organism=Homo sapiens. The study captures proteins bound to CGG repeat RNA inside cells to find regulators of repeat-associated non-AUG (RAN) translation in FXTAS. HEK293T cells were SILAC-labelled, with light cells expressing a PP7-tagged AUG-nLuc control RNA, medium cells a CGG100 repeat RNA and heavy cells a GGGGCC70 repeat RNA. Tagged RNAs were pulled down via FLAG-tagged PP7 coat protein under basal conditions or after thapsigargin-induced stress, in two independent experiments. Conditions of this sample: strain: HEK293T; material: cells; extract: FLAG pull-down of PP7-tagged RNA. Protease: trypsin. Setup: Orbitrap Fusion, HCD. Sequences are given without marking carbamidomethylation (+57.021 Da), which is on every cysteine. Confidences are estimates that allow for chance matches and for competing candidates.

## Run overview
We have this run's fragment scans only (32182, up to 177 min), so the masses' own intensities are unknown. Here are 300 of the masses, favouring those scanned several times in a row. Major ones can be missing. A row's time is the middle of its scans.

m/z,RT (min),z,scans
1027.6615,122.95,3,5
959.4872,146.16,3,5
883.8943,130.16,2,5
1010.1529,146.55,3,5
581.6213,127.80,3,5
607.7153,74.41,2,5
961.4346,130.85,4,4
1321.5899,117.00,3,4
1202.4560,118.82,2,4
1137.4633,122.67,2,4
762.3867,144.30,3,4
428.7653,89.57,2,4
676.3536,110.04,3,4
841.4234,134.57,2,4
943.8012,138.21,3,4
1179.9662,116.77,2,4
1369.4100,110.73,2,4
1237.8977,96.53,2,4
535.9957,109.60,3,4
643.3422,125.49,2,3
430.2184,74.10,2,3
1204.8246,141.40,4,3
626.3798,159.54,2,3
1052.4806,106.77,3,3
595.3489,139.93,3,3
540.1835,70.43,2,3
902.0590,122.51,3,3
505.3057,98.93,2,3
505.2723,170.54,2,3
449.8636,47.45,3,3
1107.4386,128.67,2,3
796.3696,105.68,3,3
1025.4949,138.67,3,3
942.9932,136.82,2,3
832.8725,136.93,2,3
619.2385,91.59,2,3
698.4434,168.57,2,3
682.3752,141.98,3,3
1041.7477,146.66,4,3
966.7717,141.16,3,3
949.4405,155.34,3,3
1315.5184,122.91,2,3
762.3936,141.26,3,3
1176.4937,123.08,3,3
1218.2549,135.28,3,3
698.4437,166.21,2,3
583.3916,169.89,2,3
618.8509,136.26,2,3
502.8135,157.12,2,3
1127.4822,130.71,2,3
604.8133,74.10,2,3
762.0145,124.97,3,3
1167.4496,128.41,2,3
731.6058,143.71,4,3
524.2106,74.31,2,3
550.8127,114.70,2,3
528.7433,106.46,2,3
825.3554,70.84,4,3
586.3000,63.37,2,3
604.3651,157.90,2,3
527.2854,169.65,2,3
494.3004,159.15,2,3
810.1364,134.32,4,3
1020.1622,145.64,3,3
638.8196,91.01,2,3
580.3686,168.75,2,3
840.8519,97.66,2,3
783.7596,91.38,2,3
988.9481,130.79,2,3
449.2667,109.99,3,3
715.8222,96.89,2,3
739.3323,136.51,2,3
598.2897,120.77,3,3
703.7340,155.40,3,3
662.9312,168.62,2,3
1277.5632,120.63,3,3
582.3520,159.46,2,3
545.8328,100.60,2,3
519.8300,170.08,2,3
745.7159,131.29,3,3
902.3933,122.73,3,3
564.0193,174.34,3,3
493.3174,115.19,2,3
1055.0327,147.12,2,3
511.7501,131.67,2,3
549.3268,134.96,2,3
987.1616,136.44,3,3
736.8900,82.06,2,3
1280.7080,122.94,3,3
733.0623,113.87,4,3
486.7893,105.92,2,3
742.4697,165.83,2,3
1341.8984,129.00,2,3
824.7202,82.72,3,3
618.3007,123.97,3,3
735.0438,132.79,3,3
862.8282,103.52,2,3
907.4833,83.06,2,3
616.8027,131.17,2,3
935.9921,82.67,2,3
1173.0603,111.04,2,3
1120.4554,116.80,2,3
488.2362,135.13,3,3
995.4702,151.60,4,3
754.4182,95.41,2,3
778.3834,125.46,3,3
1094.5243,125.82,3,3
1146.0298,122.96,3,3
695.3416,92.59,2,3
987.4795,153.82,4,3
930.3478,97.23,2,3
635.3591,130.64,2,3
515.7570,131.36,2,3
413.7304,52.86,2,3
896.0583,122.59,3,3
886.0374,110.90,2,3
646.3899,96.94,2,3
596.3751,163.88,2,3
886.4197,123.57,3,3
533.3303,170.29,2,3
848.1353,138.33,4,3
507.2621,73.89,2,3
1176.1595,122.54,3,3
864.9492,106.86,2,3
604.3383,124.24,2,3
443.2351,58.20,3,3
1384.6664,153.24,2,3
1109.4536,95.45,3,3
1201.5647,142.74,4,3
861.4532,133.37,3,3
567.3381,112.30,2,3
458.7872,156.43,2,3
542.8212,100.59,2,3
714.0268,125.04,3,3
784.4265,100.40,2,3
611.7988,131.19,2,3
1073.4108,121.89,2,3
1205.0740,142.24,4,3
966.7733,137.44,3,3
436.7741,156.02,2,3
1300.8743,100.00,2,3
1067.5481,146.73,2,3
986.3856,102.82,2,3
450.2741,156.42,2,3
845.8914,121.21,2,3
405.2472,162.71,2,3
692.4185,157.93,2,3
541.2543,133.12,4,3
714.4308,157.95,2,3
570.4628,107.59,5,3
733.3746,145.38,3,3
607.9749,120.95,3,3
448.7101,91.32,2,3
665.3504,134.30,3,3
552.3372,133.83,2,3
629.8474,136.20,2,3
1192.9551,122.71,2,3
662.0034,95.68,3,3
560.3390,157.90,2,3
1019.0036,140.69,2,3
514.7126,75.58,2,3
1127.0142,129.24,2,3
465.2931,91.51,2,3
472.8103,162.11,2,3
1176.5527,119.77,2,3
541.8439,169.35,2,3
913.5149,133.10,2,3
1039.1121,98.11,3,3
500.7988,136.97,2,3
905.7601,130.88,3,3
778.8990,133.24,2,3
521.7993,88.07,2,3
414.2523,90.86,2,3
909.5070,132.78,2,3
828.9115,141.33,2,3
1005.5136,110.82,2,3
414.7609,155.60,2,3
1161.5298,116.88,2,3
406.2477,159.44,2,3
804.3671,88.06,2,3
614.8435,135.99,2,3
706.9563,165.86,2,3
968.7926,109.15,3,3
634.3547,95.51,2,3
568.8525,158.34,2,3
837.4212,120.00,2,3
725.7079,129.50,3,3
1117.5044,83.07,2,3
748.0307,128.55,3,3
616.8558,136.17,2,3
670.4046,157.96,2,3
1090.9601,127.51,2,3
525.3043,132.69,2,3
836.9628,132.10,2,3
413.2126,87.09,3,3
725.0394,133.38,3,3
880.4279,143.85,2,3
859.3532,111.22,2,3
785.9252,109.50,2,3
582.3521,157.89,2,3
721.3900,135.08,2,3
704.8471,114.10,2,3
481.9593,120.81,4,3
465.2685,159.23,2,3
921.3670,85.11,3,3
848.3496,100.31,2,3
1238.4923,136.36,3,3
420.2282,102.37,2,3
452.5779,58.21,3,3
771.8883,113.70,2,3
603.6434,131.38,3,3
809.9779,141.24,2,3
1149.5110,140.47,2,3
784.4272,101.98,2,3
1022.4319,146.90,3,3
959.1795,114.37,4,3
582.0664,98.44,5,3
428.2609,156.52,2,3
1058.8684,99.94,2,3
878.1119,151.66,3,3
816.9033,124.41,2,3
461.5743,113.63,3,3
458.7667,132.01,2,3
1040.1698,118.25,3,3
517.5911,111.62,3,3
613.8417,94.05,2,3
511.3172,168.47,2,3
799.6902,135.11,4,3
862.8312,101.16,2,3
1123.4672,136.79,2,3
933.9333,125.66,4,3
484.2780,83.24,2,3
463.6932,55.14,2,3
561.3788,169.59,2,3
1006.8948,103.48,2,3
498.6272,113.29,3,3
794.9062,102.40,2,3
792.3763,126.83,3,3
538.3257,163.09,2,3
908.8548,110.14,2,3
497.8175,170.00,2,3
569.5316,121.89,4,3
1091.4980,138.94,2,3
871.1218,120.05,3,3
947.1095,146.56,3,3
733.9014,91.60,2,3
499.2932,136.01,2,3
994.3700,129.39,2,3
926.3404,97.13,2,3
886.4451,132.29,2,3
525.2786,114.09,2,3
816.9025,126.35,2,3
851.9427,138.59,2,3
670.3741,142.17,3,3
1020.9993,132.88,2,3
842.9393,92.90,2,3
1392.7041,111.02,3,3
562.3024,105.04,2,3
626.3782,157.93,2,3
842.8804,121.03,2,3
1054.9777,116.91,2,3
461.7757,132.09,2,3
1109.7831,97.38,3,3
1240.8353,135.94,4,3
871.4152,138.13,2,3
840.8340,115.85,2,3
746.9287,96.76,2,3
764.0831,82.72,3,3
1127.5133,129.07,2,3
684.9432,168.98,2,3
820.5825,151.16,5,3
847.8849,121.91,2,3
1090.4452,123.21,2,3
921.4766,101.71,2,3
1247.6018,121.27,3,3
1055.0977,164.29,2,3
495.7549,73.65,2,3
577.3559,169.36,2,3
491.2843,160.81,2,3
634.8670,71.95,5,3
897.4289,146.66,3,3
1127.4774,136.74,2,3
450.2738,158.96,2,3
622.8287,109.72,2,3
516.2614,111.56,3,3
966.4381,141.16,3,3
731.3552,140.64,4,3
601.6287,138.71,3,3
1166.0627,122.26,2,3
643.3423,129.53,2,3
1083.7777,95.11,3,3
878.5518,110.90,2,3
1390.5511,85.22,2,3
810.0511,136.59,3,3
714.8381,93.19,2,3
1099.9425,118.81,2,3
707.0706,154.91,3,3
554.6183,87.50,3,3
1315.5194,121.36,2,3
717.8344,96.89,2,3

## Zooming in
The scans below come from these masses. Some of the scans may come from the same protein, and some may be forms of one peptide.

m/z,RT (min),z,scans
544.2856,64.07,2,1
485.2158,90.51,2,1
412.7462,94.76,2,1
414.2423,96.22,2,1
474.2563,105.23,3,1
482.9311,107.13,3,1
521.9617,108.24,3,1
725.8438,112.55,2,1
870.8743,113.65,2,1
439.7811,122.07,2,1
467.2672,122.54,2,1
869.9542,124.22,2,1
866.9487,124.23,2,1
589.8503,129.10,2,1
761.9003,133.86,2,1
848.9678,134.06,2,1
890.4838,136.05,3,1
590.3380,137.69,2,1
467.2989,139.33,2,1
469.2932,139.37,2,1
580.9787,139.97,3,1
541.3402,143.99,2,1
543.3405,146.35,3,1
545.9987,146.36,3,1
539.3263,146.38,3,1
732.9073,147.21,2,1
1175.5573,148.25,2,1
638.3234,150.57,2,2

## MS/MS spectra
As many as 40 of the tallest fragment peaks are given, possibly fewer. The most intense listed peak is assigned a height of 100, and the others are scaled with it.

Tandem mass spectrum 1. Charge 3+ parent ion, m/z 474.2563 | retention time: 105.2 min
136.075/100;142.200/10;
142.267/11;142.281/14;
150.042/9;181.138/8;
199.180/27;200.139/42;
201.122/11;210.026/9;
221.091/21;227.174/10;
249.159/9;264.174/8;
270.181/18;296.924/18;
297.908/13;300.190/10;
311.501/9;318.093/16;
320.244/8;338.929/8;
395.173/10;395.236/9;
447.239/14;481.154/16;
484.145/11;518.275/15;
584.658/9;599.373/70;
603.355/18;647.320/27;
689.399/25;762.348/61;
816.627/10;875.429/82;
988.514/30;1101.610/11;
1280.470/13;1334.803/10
Matched peaks: {"136.075": "immonium Y", "875.429": "y7", "762.348": "y6", "988.514": "y8", "647.320": "y5", "199.180": "int(II-CO)", "221.091": "b2", "270.181": "int(GVI)", "518.275": "y4", "447.239": "y3", "1101.610": "y9", "227.174": "int(II)", "181.138": "y1"}
Peptide: YGVIILDEAHER[Label:13C(6)] [near certain, 99%]
Protein: ATP-dependent RNA helicase DHX15 (DHX15, O43143)

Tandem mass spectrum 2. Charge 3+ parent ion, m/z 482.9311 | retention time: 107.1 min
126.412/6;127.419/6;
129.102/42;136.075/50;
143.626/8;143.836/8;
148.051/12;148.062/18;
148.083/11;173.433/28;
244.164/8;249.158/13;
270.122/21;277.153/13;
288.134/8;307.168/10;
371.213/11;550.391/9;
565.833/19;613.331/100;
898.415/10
Matched peaks: nothing assigned
Peptide: none found

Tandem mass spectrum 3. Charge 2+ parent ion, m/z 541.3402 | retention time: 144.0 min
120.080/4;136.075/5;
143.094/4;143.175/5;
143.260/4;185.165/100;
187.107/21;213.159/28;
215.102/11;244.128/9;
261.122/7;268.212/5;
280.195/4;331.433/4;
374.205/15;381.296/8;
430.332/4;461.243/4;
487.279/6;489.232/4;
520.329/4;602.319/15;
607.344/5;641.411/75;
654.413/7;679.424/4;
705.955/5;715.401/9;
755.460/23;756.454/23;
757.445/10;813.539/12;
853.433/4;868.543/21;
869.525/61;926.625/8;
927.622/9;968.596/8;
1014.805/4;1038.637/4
Matched peaks: {"185.165": "a2", "641.411": "y5", "869.525": "y7", "213.159": "b2", "374.205": "int(PYL)", "381.296": "y3", "968.596": "y8", "261.122": "int(PY)", "136.075": "immonium Y", "268.212": "y2", "489.232": "int(LDPY)"}
Peptide: LVLDPYLLK[Label:13C(6)15N(2)] [near certain, 99%]
Protein: Small ribosomal subunit protein uS17m (MRPS17, Q9Y2R5)

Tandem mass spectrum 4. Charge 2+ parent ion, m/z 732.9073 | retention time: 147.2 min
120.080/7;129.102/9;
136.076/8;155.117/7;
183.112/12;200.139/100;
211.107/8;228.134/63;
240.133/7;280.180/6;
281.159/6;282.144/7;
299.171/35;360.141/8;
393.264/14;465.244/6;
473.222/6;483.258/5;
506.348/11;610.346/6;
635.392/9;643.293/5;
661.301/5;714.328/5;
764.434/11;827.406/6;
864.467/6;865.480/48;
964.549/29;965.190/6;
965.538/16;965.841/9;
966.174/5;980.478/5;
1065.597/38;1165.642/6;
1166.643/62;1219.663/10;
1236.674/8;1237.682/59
Matched peaks: {"200.139": "a2", "228.134": "b2", "1166.643": "y10", "1237.682": "y11", "865.480": "y7", "1065.597": "y9", "299.171": "b3", "964.549": "y8", "393.264": "y3", "506.348": "y4", "764.434": "y6", "1219.663": "y11-H2O", "635.392": "y5", "360.141": "int(TEE)", "211.107": "b2-NH3", "282.144": "b3-NH3", "473.222": "int(TEEI)", "281.159": "b3-H2O", "280.180": "y2", "483.258": "b5-H2O"}
Peptide: NLATTVTEEILEK[Label:2H(4)] [near certain, 99%]
Protein: Heterogeneous nuclear ribonucleoprotein R (HNRNPR, O43390)

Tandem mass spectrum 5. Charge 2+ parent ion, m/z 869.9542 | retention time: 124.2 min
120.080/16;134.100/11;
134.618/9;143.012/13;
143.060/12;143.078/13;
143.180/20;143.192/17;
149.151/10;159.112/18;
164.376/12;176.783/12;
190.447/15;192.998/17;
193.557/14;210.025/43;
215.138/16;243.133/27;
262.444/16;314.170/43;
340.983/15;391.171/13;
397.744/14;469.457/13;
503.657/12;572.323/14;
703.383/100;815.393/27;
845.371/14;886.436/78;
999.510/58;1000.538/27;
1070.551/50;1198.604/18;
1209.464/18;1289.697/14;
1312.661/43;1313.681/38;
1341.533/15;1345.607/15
Matched peaks: {"886.436": "y7", "999.510": "y8", "1070.551": "y9", "314.170": "b3", "1312.661": "y11", "815.393": "y6", "243.133": "b2", "1198.604": "y10", "215.138": "a2", "572.323": "y4"}
Peptide: IEAINQAIANEYEVR[Label:13C(6)] [near certain, 99%]
Protein: Protein FAM98A (FAM98A, Q8NCA5)

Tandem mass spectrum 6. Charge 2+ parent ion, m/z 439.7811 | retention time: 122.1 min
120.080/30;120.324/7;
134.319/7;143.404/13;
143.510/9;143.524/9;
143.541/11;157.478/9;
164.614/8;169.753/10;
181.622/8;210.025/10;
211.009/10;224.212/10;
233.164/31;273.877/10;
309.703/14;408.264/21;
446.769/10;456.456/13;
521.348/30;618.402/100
Matched peaks: {"618.402": "y5", "233.164": "a2", "521.348": "y4", "120.080": "immonium F", "408.264": "y3", "309.703": "y5++"}
Peptide: FLPLNIR[Label:13C(6)] [very likely, 95%]
Protein: E3 ubiquitin-protein ligase RBBP6 (RBBP6, Q7Z6E9)

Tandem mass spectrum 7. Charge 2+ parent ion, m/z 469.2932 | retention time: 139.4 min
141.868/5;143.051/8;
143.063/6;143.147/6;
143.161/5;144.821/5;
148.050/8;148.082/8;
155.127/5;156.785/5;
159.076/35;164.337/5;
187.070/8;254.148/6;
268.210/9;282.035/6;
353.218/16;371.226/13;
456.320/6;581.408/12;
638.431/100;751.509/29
Matched peaks: {"638.431": "y6", "159.076": "a2", "751.509": "y7", "371.226": "int(IGIS)", "581.408": "y5", "268.210": "y2", "187.070": "b2", "155.127": "y1"}
Peptide: DAIGISLLK[Label:13C(6)15N(2)] [near certain, 99%]
Protein: N-acylneuraminate cytidylyltransferase (CMAS, Q8NFW8)

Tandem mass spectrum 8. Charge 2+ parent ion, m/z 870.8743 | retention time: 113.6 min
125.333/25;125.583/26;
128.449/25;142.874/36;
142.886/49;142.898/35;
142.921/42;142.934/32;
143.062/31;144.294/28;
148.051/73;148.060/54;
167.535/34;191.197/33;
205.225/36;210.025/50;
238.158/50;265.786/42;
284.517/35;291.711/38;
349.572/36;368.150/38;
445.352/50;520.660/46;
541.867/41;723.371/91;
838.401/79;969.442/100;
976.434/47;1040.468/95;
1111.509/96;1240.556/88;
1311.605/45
Matched peaks: {"969.442": "y9", "1111.509": "y11", "1040.468": "y10", "723.371": "y7", "1240.556": "y12", "838.401": "y8", "238.158": "y2", "1311.605": "y13"}
Peptide: DAQDAEAAMDGAELDGR[Label:13C(6)] [near certain, 99%]
Protein: Serine/arginine-rich splicing factor 8 (SRSF8, Q9BRL6)

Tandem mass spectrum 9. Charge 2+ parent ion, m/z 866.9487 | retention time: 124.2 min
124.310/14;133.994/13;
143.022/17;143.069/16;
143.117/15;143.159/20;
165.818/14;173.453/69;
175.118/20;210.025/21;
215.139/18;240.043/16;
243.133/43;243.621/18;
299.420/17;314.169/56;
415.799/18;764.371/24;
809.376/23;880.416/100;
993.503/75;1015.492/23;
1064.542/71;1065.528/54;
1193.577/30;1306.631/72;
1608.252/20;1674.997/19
Compared with scan 5, the neutral mass is about 6.01 Da lighter. The peaks in common include scan 5's b2 and b3. Moved by the same mass: that scan's y6 to 809.376, y7 to 880.416, y8 to 993.503, y9 to 1064.542, y11 to 1306.631.
Matched peaks: {"880.416": "y7", "993.503": "y8", "1306.631": "y11", "1064.542": "y9", "314.169": "b3", "243.133": "b2", "809.376": "y6", "175.118": "y1", "215.139": "a2"}
Peptide: IEAINQAIANEYEVR [near certain, 99%]
Protein: Protein FAM98A (FAM98A, Q8NCA5)

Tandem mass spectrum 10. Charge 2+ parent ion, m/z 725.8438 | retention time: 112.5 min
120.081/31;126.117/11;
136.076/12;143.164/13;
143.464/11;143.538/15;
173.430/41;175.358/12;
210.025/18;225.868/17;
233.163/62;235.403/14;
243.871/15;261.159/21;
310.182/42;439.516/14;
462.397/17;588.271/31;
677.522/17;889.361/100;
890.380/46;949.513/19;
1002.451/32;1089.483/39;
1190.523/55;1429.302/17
Matched peaks: {"889.361": "y7", "233.163": "a2", "1190.523": "y10", "310.182": "y2", "1089.483": "y9", "1002.451": "y8", "120.081": "immonium F", "588.271": "y4", "261.159": "b2", "136.076": "immonium Y"}
Peptide: IFTSIGEDYDER[Label:13C(6)] [near certain, 99%]
Protein: Prohibitin 1 (PHB1, P35232)

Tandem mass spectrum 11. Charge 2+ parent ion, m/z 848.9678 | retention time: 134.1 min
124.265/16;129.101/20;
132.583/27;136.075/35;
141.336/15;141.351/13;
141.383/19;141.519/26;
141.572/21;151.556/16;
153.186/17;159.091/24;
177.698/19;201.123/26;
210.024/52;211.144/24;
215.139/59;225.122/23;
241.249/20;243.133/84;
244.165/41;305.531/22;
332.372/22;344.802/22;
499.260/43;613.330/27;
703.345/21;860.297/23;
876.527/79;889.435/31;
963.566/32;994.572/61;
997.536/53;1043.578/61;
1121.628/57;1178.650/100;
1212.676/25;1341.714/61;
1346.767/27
Matched peaks: {"1178.650": "y12", "243.133": "b2", "876.527": "y8", "1341.714": "y13", "215.139": "a2", "1121.628": "y11", "136.075": "immonium Y", "963.566": "y9", "225.122": "b2-H2O"}
Peptide: ELLYGGTSPTAETILK[Label:2H(4)] [very likely, 90%]
Protein: Double-stranded RNA-binding protein Staufen homolog 1 (STAU1, O95793)

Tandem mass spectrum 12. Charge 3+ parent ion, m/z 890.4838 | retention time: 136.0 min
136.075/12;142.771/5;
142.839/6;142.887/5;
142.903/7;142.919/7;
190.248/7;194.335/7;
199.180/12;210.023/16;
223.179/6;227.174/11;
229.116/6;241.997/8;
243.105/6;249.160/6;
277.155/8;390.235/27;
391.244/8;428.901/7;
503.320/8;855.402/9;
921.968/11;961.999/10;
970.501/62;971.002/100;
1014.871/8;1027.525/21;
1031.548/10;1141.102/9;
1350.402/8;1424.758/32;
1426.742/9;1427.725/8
Matched peaks: {"971.002": "y17++ M+1", "970.501": "y17++", "390.235": "b3", "1027.525": "y18++", "136.075": "immonium Y", "199.180": "a2", "227.174": "b2", "921.968": "y16++", "961.999": "y17-NH3++", "1031.548": "y9", "503.320": "b4"}
Peptide: LLYILNPPETQVEKEQITGQIDK [very likely, 90%]
Protein: E3 ubiquitin-protein ligase RBBP6 (RBBP6, Q7Z6E9)

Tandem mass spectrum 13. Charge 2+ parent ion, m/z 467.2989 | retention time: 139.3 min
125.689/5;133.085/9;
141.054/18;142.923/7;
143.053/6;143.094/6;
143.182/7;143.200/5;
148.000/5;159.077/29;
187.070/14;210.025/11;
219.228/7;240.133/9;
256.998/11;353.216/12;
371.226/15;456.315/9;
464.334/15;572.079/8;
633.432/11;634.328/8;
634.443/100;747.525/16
Against scan 7, the neutral mass is about 3.99 Da lighter. Recurring here: scan 7's b2. Moved by the same mass: scan 7's y6 to 634.443, y7 to 747.525.
Matched peaks: {"634.443": "y6", "159.077": "a2", "747.525": "y7", "371.226": "int(IGIS)", "464.334": "y4", "187.070": "b2"}
Peptide: DAIGISLLK[Label:2H(4)] [toss-up, 50%]; or something else [toss-up, 50%]
Protein: N-acylneuraminate cytidylyltransferase (CMAS, Q8NFW8), if the peptide is right

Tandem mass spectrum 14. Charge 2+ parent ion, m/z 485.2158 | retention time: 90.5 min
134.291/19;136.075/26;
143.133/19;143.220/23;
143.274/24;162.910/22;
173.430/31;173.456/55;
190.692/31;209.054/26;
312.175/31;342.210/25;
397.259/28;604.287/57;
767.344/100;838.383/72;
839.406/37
Matched peaks: {"767.344": "y5", "838.383": "y6", "604.287": "y4", "312.175": "y2", "136.075": "immonium Y"}
Peptide: MAYYEMR[Label:13C(6)] [near certain, 99%]
Protein: N-acylneuraminate cytidylyltransferase (CMAS, Q8NFW8)

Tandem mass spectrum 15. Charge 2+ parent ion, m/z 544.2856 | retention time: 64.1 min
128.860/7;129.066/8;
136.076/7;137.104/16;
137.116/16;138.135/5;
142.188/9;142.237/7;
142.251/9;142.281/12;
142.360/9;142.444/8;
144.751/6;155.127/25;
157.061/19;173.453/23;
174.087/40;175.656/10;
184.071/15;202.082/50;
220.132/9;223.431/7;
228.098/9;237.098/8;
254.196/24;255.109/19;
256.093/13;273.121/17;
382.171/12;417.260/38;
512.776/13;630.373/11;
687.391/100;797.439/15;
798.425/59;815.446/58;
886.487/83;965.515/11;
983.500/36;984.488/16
Matched peaks: {"687.391": "y6", "886.487": "y8", "798.425": "y7-NH3", "815.446": "y7", "202.082": "b2", "174.087": "a2", "417.260": "y3", "155.127": "y1", "254.196": "y2", "255.109": "b3-H2O", "273.121": "b3", "137.116": "y1-H2O", "184.071": "b2-H2O", "256.093": "b3-NH3", "630.373": "y5", "136.076": "immonium Y"}
Peptide: NSAQGNVYVK[Label:13C(6)15N(2)] [near certain, 99%]
Protein: RNA-binding protein 39 (RBM39, Q14498)

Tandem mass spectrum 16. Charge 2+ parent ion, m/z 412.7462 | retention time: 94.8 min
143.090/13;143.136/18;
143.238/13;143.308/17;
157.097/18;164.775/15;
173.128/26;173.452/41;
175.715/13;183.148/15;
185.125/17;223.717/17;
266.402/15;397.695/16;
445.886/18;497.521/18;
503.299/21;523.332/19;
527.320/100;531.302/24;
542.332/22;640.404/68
Matched peaks: {"527.320": "y5", "640.404": "y6", "157.097": "a2", "185.125": "y1"}
Peptide: SPLSALAR[Label:13C(6)15N(4)] [likely, 65%]; or something else [long shot, 35%]
Protein: Myb-binding protein 1A (MYBBP1A, Q9BQG0), if the peptide is right

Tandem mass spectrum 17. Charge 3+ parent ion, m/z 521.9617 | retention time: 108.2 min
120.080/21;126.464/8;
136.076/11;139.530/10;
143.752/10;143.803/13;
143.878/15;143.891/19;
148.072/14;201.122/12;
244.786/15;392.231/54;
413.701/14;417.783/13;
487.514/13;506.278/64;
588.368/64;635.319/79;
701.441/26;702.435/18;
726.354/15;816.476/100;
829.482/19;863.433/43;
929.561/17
Matched peaks: {"816.476": "b8", "635.319": "y5", "506.278": "y4", "588.368": "b6", "392.231": "y3", "863.433": "y7", "701.441": "b7", "929.561": "b9", "201.122": "b4-NH3++"}
Peptide: K[Label:2H(4)]GVEGLIDIENPNR[Label:13C(6)] [very likely, 90%]
Protein: 28 kDa heat- and acid-stable phosphoprotein (PDAP1, Q13442)

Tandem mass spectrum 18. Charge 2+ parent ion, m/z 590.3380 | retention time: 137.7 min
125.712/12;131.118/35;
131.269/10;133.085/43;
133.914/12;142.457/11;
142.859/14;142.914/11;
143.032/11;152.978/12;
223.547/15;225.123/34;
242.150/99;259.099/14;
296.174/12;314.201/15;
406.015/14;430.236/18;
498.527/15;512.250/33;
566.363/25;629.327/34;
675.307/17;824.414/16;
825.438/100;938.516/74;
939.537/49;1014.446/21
Matched peaks: {"825.438": "y6", "242.150": "b2", "938.516": "y7", "629.327": "y4", "225.123": "b2-NH3", "512.250": "int(PVWE)", "314.201": "y2"}
Peptide: LQLPVWEYK[Label:2H(4)] [near certain, 99%]
Protein: ATP-dependent RNA helicase DHX15 (DHX15, O43143)

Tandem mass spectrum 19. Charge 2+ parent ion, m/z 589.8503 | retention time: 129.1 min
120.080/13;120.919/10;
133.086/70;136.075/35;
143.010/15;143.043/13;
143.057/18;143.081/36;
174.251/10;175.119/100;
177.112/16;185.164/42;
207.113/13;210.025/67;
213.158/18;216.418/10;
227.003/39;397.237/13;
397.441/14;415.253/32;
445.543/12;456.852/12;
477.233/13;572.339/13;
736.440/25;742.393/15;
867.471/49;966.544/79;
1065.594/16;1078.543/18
Matched peaks: {"966.544": "y8", "867.471": "y7", "185.164": "a2", "736.440": "y6", "213.158": "b2", "1065.594": "y9"}
Peptide: IVVMNNLLPR[Label:13C(6)15N(4)] [likely, 80%]; or something else [long shot, 20%]
Protein: Phosphatidylinositol 4-phosphate 5-kinase type-1 alpha (PIP5K1A, Q99755) (or a close relative), if the peptide is right

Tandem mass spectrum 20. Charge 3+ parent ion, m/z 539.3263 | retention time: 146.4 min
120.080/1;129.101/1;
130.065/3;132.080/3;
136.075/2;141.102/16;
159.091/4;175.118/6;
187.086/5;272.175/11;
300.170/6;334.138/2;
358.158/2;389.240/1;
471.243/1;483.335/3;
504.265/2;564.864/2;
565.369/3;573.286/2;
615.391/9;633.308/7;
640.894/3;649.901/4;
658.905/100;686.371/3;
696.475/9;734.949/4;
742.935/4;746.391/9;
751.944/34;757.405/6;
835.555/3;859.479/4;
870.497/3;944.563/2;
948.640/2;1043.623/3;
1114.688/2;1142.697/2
Matched peaks: {"658.905": "y11++", "751.944": "y12++", "272.175": "a2", "615.391": "y10++", "696.475": "y6", "746.391": "b6-H2O", "633.308": "b5-H2O", "300.170": "b2", "175.118": "y1", "159.091": "immonium W", "742.935": "y12-H2O++", "649.901": "y11-H2O++", "835.555": "y7-NH3", "483.335": "y8++", "565.369": "y9++ M+1", "564.864": "y9++", "136.075": "immonium Y", "948.640": "y8-NH3"}
Peptide: LWSTYLRPLLVVR [near certain, 99%]
Protein: Glutaminyl-peptide cyclotransferase-like protein (QPCTL, Q9NXS2)

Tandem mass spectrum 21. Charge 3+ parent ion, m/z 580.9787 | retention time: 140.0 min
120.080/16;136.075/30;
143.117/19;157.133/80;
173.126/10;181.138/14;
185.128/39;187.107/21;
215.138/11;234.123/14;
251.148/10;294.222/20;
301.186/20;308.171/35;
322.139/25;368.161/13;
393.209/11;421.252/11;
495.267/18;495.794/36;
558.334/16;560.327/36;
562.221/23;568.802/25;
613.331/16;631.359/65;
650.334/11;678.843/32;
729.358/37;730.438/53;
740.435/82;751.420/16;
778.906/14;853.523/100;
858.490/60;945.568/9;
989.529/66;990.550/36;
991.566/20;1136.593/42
Matched peaks: {"157.133": "a2", "989.529": "y8", "631.359": "y5", "858.490": "y7", "730.438": "y6", "1136.593": "y9", "185.128": "b2", "729.358": "y12++", "560.327": "y4", "308.171": "int(VAH)", "678.843": "y11++", "136.075": "immonium Y", "568.802": "y9++", "322.139": "int(TGY)", "495.267": "y8++", "120.080": "immonium F", "181.138": "y1", "778.906": "y13++", "368.161": "int(GYF)", "421.252": "int(VAHL)", "650.334": "y10++", "251.148": "int(HL)"}
Peptide: ALVTGYFMQVAHLER[Label:13C(6)] [near certain, 99%]
Protein: ATP-dependent RNA helicase DHX15 (DHX15, O43143)

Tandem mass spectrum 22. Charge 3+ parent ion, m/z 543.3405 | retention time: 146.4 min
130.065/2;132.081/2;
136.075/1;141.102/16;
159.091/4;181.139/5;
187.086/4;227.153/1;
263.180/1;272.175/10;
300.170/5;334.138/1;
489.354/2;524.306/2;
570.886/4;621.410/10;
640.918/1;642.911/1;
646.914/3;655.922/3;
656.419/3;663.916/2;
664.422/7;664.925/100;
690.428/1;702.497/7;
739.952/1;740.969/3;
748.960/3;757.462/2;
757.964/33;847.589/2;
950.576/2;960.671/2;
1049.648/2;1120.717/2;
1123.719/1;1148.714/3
Against scan 20, this peptide measures about 12.04 Da heavier. Shared peaks include scan 20's b2. Moved by the same mass, divided by the ion's charge: that scan's y8++ to 489.354, y9++ to 570.886, y10++ to 621.410, y11++ to 664.925, y12++ to 757.964.
Matched peaks: {"664.925": "y11++", "757.964": "y12++", "272.175": "a2", "621.410": "y10++", "702.497": "y6", "181.139": "y1", "300.170": "b2", "159.091": "immonium W", "570.886": "y9++", "748.960": "y12-H2O++", "656.419": "y11-H2O++ M+1", "655.922": "y11-H2O++", "489.354": "y8++", "960.671": "y8-NH3", "847.589": "y7-NH3", "136.075": "immonium Y", "263.180": "y2-NH3"}
Peptide: LWSTYLR[Label:13C(6)]PLLVVR[Label:13C(6)] [near certain, 99%]
Protein: Glutaminyl-peptide cyclotransferase-like protein (QPCTL, Q9NXS2)

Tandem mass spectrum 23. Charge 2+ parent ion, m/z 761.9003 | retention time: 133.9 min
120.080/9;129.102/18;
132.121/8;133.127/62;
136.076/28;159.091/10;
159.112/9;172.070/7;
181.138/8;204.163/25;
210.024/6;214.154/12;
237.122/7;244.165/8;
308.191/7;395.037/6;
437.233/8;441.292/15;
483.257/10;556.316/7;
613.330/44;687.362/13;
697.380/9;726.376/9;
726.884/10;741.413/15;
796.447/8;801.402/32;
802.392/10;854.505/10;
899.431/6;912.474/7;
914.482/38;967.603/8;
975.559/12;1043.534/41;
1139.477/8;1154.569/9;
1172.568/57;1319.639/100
Matched peaks: {"1319.639": "y10", "1172.568": "y9", "1043.534": "y8", "914.482": "y7", "801.402": "y6", "204.163": "b2", "441.292": "y3", "687.362": "y5", "726.376": "y11++", "120.080": "immonium F", "1154.569": "y9-H2O", "181.138": "y1", "556.316": "y4"}
Peptide: AK[Label:2H(4)]FEELNMDLFR[Label:13C(6)] [near certain, 99%]
Protein: Endoplasmic reticulum chaperone BiP (HSPA5, P11021)

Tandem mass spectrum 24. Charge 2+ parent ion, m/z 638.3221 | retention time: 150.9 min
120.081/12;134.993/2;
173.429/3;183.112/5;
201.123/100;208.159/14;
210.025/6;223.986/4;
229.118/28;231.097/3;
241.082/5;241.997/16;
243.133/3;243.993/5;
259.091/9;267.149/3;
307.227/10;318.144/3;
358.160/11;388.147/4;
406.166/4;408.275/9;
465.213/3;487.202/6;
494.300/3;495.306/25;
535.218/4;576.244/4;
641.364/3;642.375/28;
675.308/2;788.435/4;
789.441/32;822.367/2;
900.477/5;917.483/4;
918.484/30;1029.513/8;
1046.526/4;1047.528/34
Matched peaks: {"201.123": "a2", "1047.528": "y9", "789.441": "y7", "918.484": "y8", "642.375": "y6", "229.118": "b2", "495.306": "y5", "208.159": "y2", "120.081": "immonium F", "358.160": "b3", "307.227": "y3", "408.275": "y4", "259.091": "int(EE)", "1029.513": "y9-H2O", "487.202": "b4", "241.082": "int(EE-H2O)", "900.477": "y8-H2O", "231.097": "int(EE-CO)", "243.133": "int(LE)"}
Peptide: DLEEFFSTVGK[Label:2H(4)] [near certain, 99%]
Protein: RNA-binding protein 39 (RBM39, Q14498)

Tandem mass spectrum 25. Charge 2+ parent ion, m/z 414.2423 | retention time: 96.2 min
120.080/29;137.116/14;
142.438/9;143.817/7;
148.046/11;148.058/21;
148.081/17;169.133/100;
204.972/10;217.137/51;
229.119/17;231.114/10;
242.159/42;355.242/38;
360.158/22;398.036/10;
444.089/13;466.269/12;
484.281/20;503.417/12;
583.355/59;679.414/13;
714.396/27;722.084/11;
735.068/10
Matched peaks: {"583.355": "y5", "217.137": "a2", "242.159": "y2", "355.242": "y3", "714.396": "y6", "360.158": "b3", "229.119": "int(DL)", "137.116": "y1-H2O"}
Peptide: LMDLLSK[Label:13C(6)15N(2)] [toss-up, 50%]; or IMDLLSK[Label:13C(6)15N(2)] [toss-up, 50%]
The sequence fits with Ile and with Leu.
Protein: Chondroitin sulfate synthase 2 (CHPF, Q8IZ52) (or a close relative)

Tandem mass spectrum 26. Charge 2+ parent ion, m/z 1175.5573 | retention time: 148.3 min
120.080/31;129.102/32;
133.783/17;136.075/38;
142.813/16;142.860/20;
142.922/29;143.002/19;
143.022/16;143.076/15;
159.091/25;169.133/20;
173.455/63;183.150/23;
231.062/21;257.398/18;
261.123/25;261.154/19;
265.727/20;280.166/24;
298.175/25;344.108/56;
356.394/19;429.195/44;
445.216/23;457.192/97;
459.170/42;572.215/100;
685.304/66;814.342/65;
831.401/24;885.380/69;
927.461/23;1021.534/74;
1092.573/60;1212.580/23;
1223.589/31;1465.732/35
Matched peaks: {"572.215": "b5", "457.192": "b4", "1021.534": "y8", "885.380": "b8", "685.304": "b6", "814.342": "b7", "1092.573": "y9", "344.108": "b3", "429.195": "a4", "459.170": "int(DDID)", "136.075": "immonium Y", "1465.732": "y12", "129.102": "y1-H2O", "261.123": "int(PY)", "231.062": "int(DD)", "261.154": "y2"}
Peptide: [Acetyl]-ADDIDIEAMLEAPYKKDENK [very likely, 90%]
Protein: RNA-binding protein 39 (RBM39, Q14498)

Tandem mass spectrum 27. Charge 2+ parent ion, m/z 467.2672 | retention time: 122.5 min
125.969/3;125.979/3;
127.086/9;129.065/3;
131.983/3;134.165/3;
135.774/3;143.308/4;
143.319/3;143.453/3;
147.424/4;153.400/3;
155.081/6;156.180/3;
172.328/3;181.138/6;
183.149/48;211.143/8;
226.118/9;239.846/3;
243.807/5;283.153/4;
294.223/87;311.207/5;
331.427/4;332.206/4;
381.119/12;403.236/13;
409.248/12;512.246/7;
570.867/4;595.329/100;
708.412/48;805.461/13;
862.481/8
Matched peaks: {"595.329": "y4", "294.223": "y2", "183.149": "int(PI-CO)", "708.412": "y5", "805.461": "y6", "403.236": "y6++", "409.248": "y3", "226.118": "b3", "127.086": "int(GP-CO)", "862.481": "y7", "211.143": "int(PI)", "512.246": "int(PIWD)", "181.138": "y1", "155.081": "int(GP)", "129.065": "b2"}
Peptide: AGPIWDLR[Label:13C(6)] [near certain, 99%]
Protein: Heterogeneous nuclear ribonucleoprotein R (HNRNPR, O43390) (or a close relative)

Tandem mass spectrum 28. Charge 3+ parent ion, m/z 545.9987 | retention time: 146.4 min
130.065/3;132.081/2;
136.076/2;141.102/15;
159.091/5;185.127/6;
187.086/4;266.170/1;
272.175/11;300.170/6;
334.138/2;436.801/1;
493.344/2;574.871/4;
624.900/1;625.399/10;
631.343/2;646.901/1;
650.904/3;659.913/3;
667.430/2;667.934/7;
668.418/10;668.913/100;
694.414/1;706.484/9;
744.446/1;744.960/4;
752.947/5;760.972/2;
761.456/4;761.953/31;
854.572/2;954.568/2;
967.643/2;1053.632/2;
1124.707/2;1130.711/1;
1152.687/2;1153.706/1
Against scan 20, this peptide measures about 20.02 Da heavier. Shared peaks include that scan's b2. Moved by the same mass, divided by the ion's charge: scan 20's y8++ to 493.344, y9++ to 574.871, y10++ to 625.399, y11++ to 668.913, y12++ to 761.953.
Matched peaks: {"668.913": "y11++", "761.953": "y12++", "272.175": "a2", "625.399": "y10++", "706.484": "y6", "185.127": "y1", "300.170": "b2", "752.947": "y12-H2O++", "159.091": "immonium W", "574.871": "y9++", "659.913": "y11-H2O++", "493.344": "y8++", "136.076": "immonium Y", "436.801": "y7++"}
Peptide: LWSTYLR[Label:13C(6)15N(4)]PLLVVR[Label:13C(6)15N(4)] [near certain, 99%]
Protein: Glutaminyl-peptide cyclotransferase-like protein (QPCTL, Q9NXS2)

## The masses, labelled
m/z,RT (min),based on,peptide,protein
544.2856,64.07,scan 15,NSAQGNVYVK[Label:13C(6)15N(2)],RBM39
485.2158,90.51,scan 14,MAYYEMR[Label:13C(6)],CMAS
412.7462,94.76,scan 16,SPLSALAR[Label:13C(6)15N(4)] (uncertain),"MYBBP1A, if the peptide is right"
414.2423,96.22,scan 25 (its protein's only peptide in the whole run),LMDLLSK[Label:13C(6)15N(2)] (I or L uncertain),CHPF (or a close relative) (rests on one peptide)
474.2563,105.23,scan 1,YGVIILDEAHER[Label:13C(6)],DHX15
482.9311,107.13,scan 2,unlabelled,-
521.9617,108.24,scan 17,K[Label:2H(4)]GVEGLIDIENPNR[Label:13C(6)],PDAP1
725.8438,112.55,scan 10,IFTSIGEDYDER[Label:13C(6)],PHB1
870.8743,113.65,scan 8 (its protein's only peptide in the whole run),DAQDAEAAMDGAELDGR[Label:13C(6)],SRSF8 (rests on one peptide)
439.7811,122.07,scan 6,FLPLNIR[Label:13C(6)],RBBP6
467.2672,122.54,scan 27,AGPIWDLR[Label:13C(6)],HNRNPR (or a close relative)
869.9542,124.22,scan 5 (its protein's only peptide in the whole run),IEAINQAIANEYEVR[Label:13C(6)],FAM98A (rests on one peptide)
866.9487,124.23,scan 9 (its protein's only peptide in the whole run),IEAINQAIANEYEVR,FAM98A (rests on one peptide)
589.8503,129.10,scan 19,IVVMNNLLPR[Label:13C(6)15N(4)] (uncertain),"PIP5K1A (or a close relative), if the peptide is right"
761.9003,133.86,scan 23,AK[Label:2H(4)]FEELNMDLFR[Label:13C(6)],HSPA5
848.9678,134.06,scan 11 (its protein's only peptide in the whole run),ELLYGGTSPTAETILK[Label:2H(4)],STAU1 (rests on one peptide)
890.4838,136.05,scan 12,LLYILNPPETQVEKEQITGQIDK,RBBP6
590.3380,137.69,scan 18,LQLPVWEYK[Label:2H(4)],DHX15
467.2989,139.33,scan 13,DAIGISLLK[Label:2H(4)] (uncertain),"CMAS, if the peptide is right"
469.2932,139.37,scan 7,DAIGISLLK[Label:13C(6)15N(2)],CMAS
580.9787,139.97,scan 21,ALVTGYFMQVAHLER[Label:13C(6)],DHX15
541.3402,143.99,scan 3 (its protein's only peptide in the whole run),LVLDPYLLK[Label:13C(6)15N(2)],MRPS17 (rests on one peptide)
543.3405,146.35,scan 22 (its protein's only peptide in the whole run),LWSTYLR[Label:13C(6)]PLLVVR[Label:13C(6)],QPCTL (rests on one peptide)
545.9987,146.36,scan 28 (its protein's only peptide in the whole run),LWSTYLR[Label:13C(6)15N(4)]PLLVVR[Label:13C(6)15N(4)],QPCTL (rests on one peptide)
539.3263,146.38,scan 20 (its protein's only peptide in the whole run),LWSTYLRPLLVVR,QPCTL (rests on one peptide)
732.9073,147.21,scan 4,NLATTVTEEILEK[Label:2H(4)],HNRNPR
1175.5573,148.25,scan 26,[Acetyl]-ADDIDIEAMLEAPYKKDENK,RBM39
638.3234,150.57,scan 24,DLEEFFSTVGK[Label:2H(4)],RBM39

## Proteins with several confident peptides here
- Scans 1, 18 and 21: 3 peptides of ATP-dependent RNA helicase DHX15 (DHX15, O43143). These scans cover residues 135-143, 254-265 and 692-706 of its 795 residues.
- Scans 4 and 27: 2 peptides of Heterogeneous nuclear ribonucleoprotein R (HNRNPR, O43390). These scans cover residues 188-195 and 347-359 of its 633 residues. 1 of the peptides could also come from a close relative.
- Scans 6 and 12: 2 peptides of E3 ubiquitin-protein ligase RBBP6 (RBBP6, Q7Z6E9). These scans cover residues 865-871 and 1587-1609 of its 1792 residues.
- Scans 7 and 14: 2 peptides of N-acylneuraminate cytidylyltransferase (CMAS, Q8NFW8). These scans cover residues 235-241 and 307-315 of its 434 residues. Scan 13 may belong here too.
- Scans 15, 24 and 26: 3 peptides of RNA-binding protein 39 (RBM39, Q14498). These scans cover residues 2-21, 168-178 and 468-477 of its 530 residues.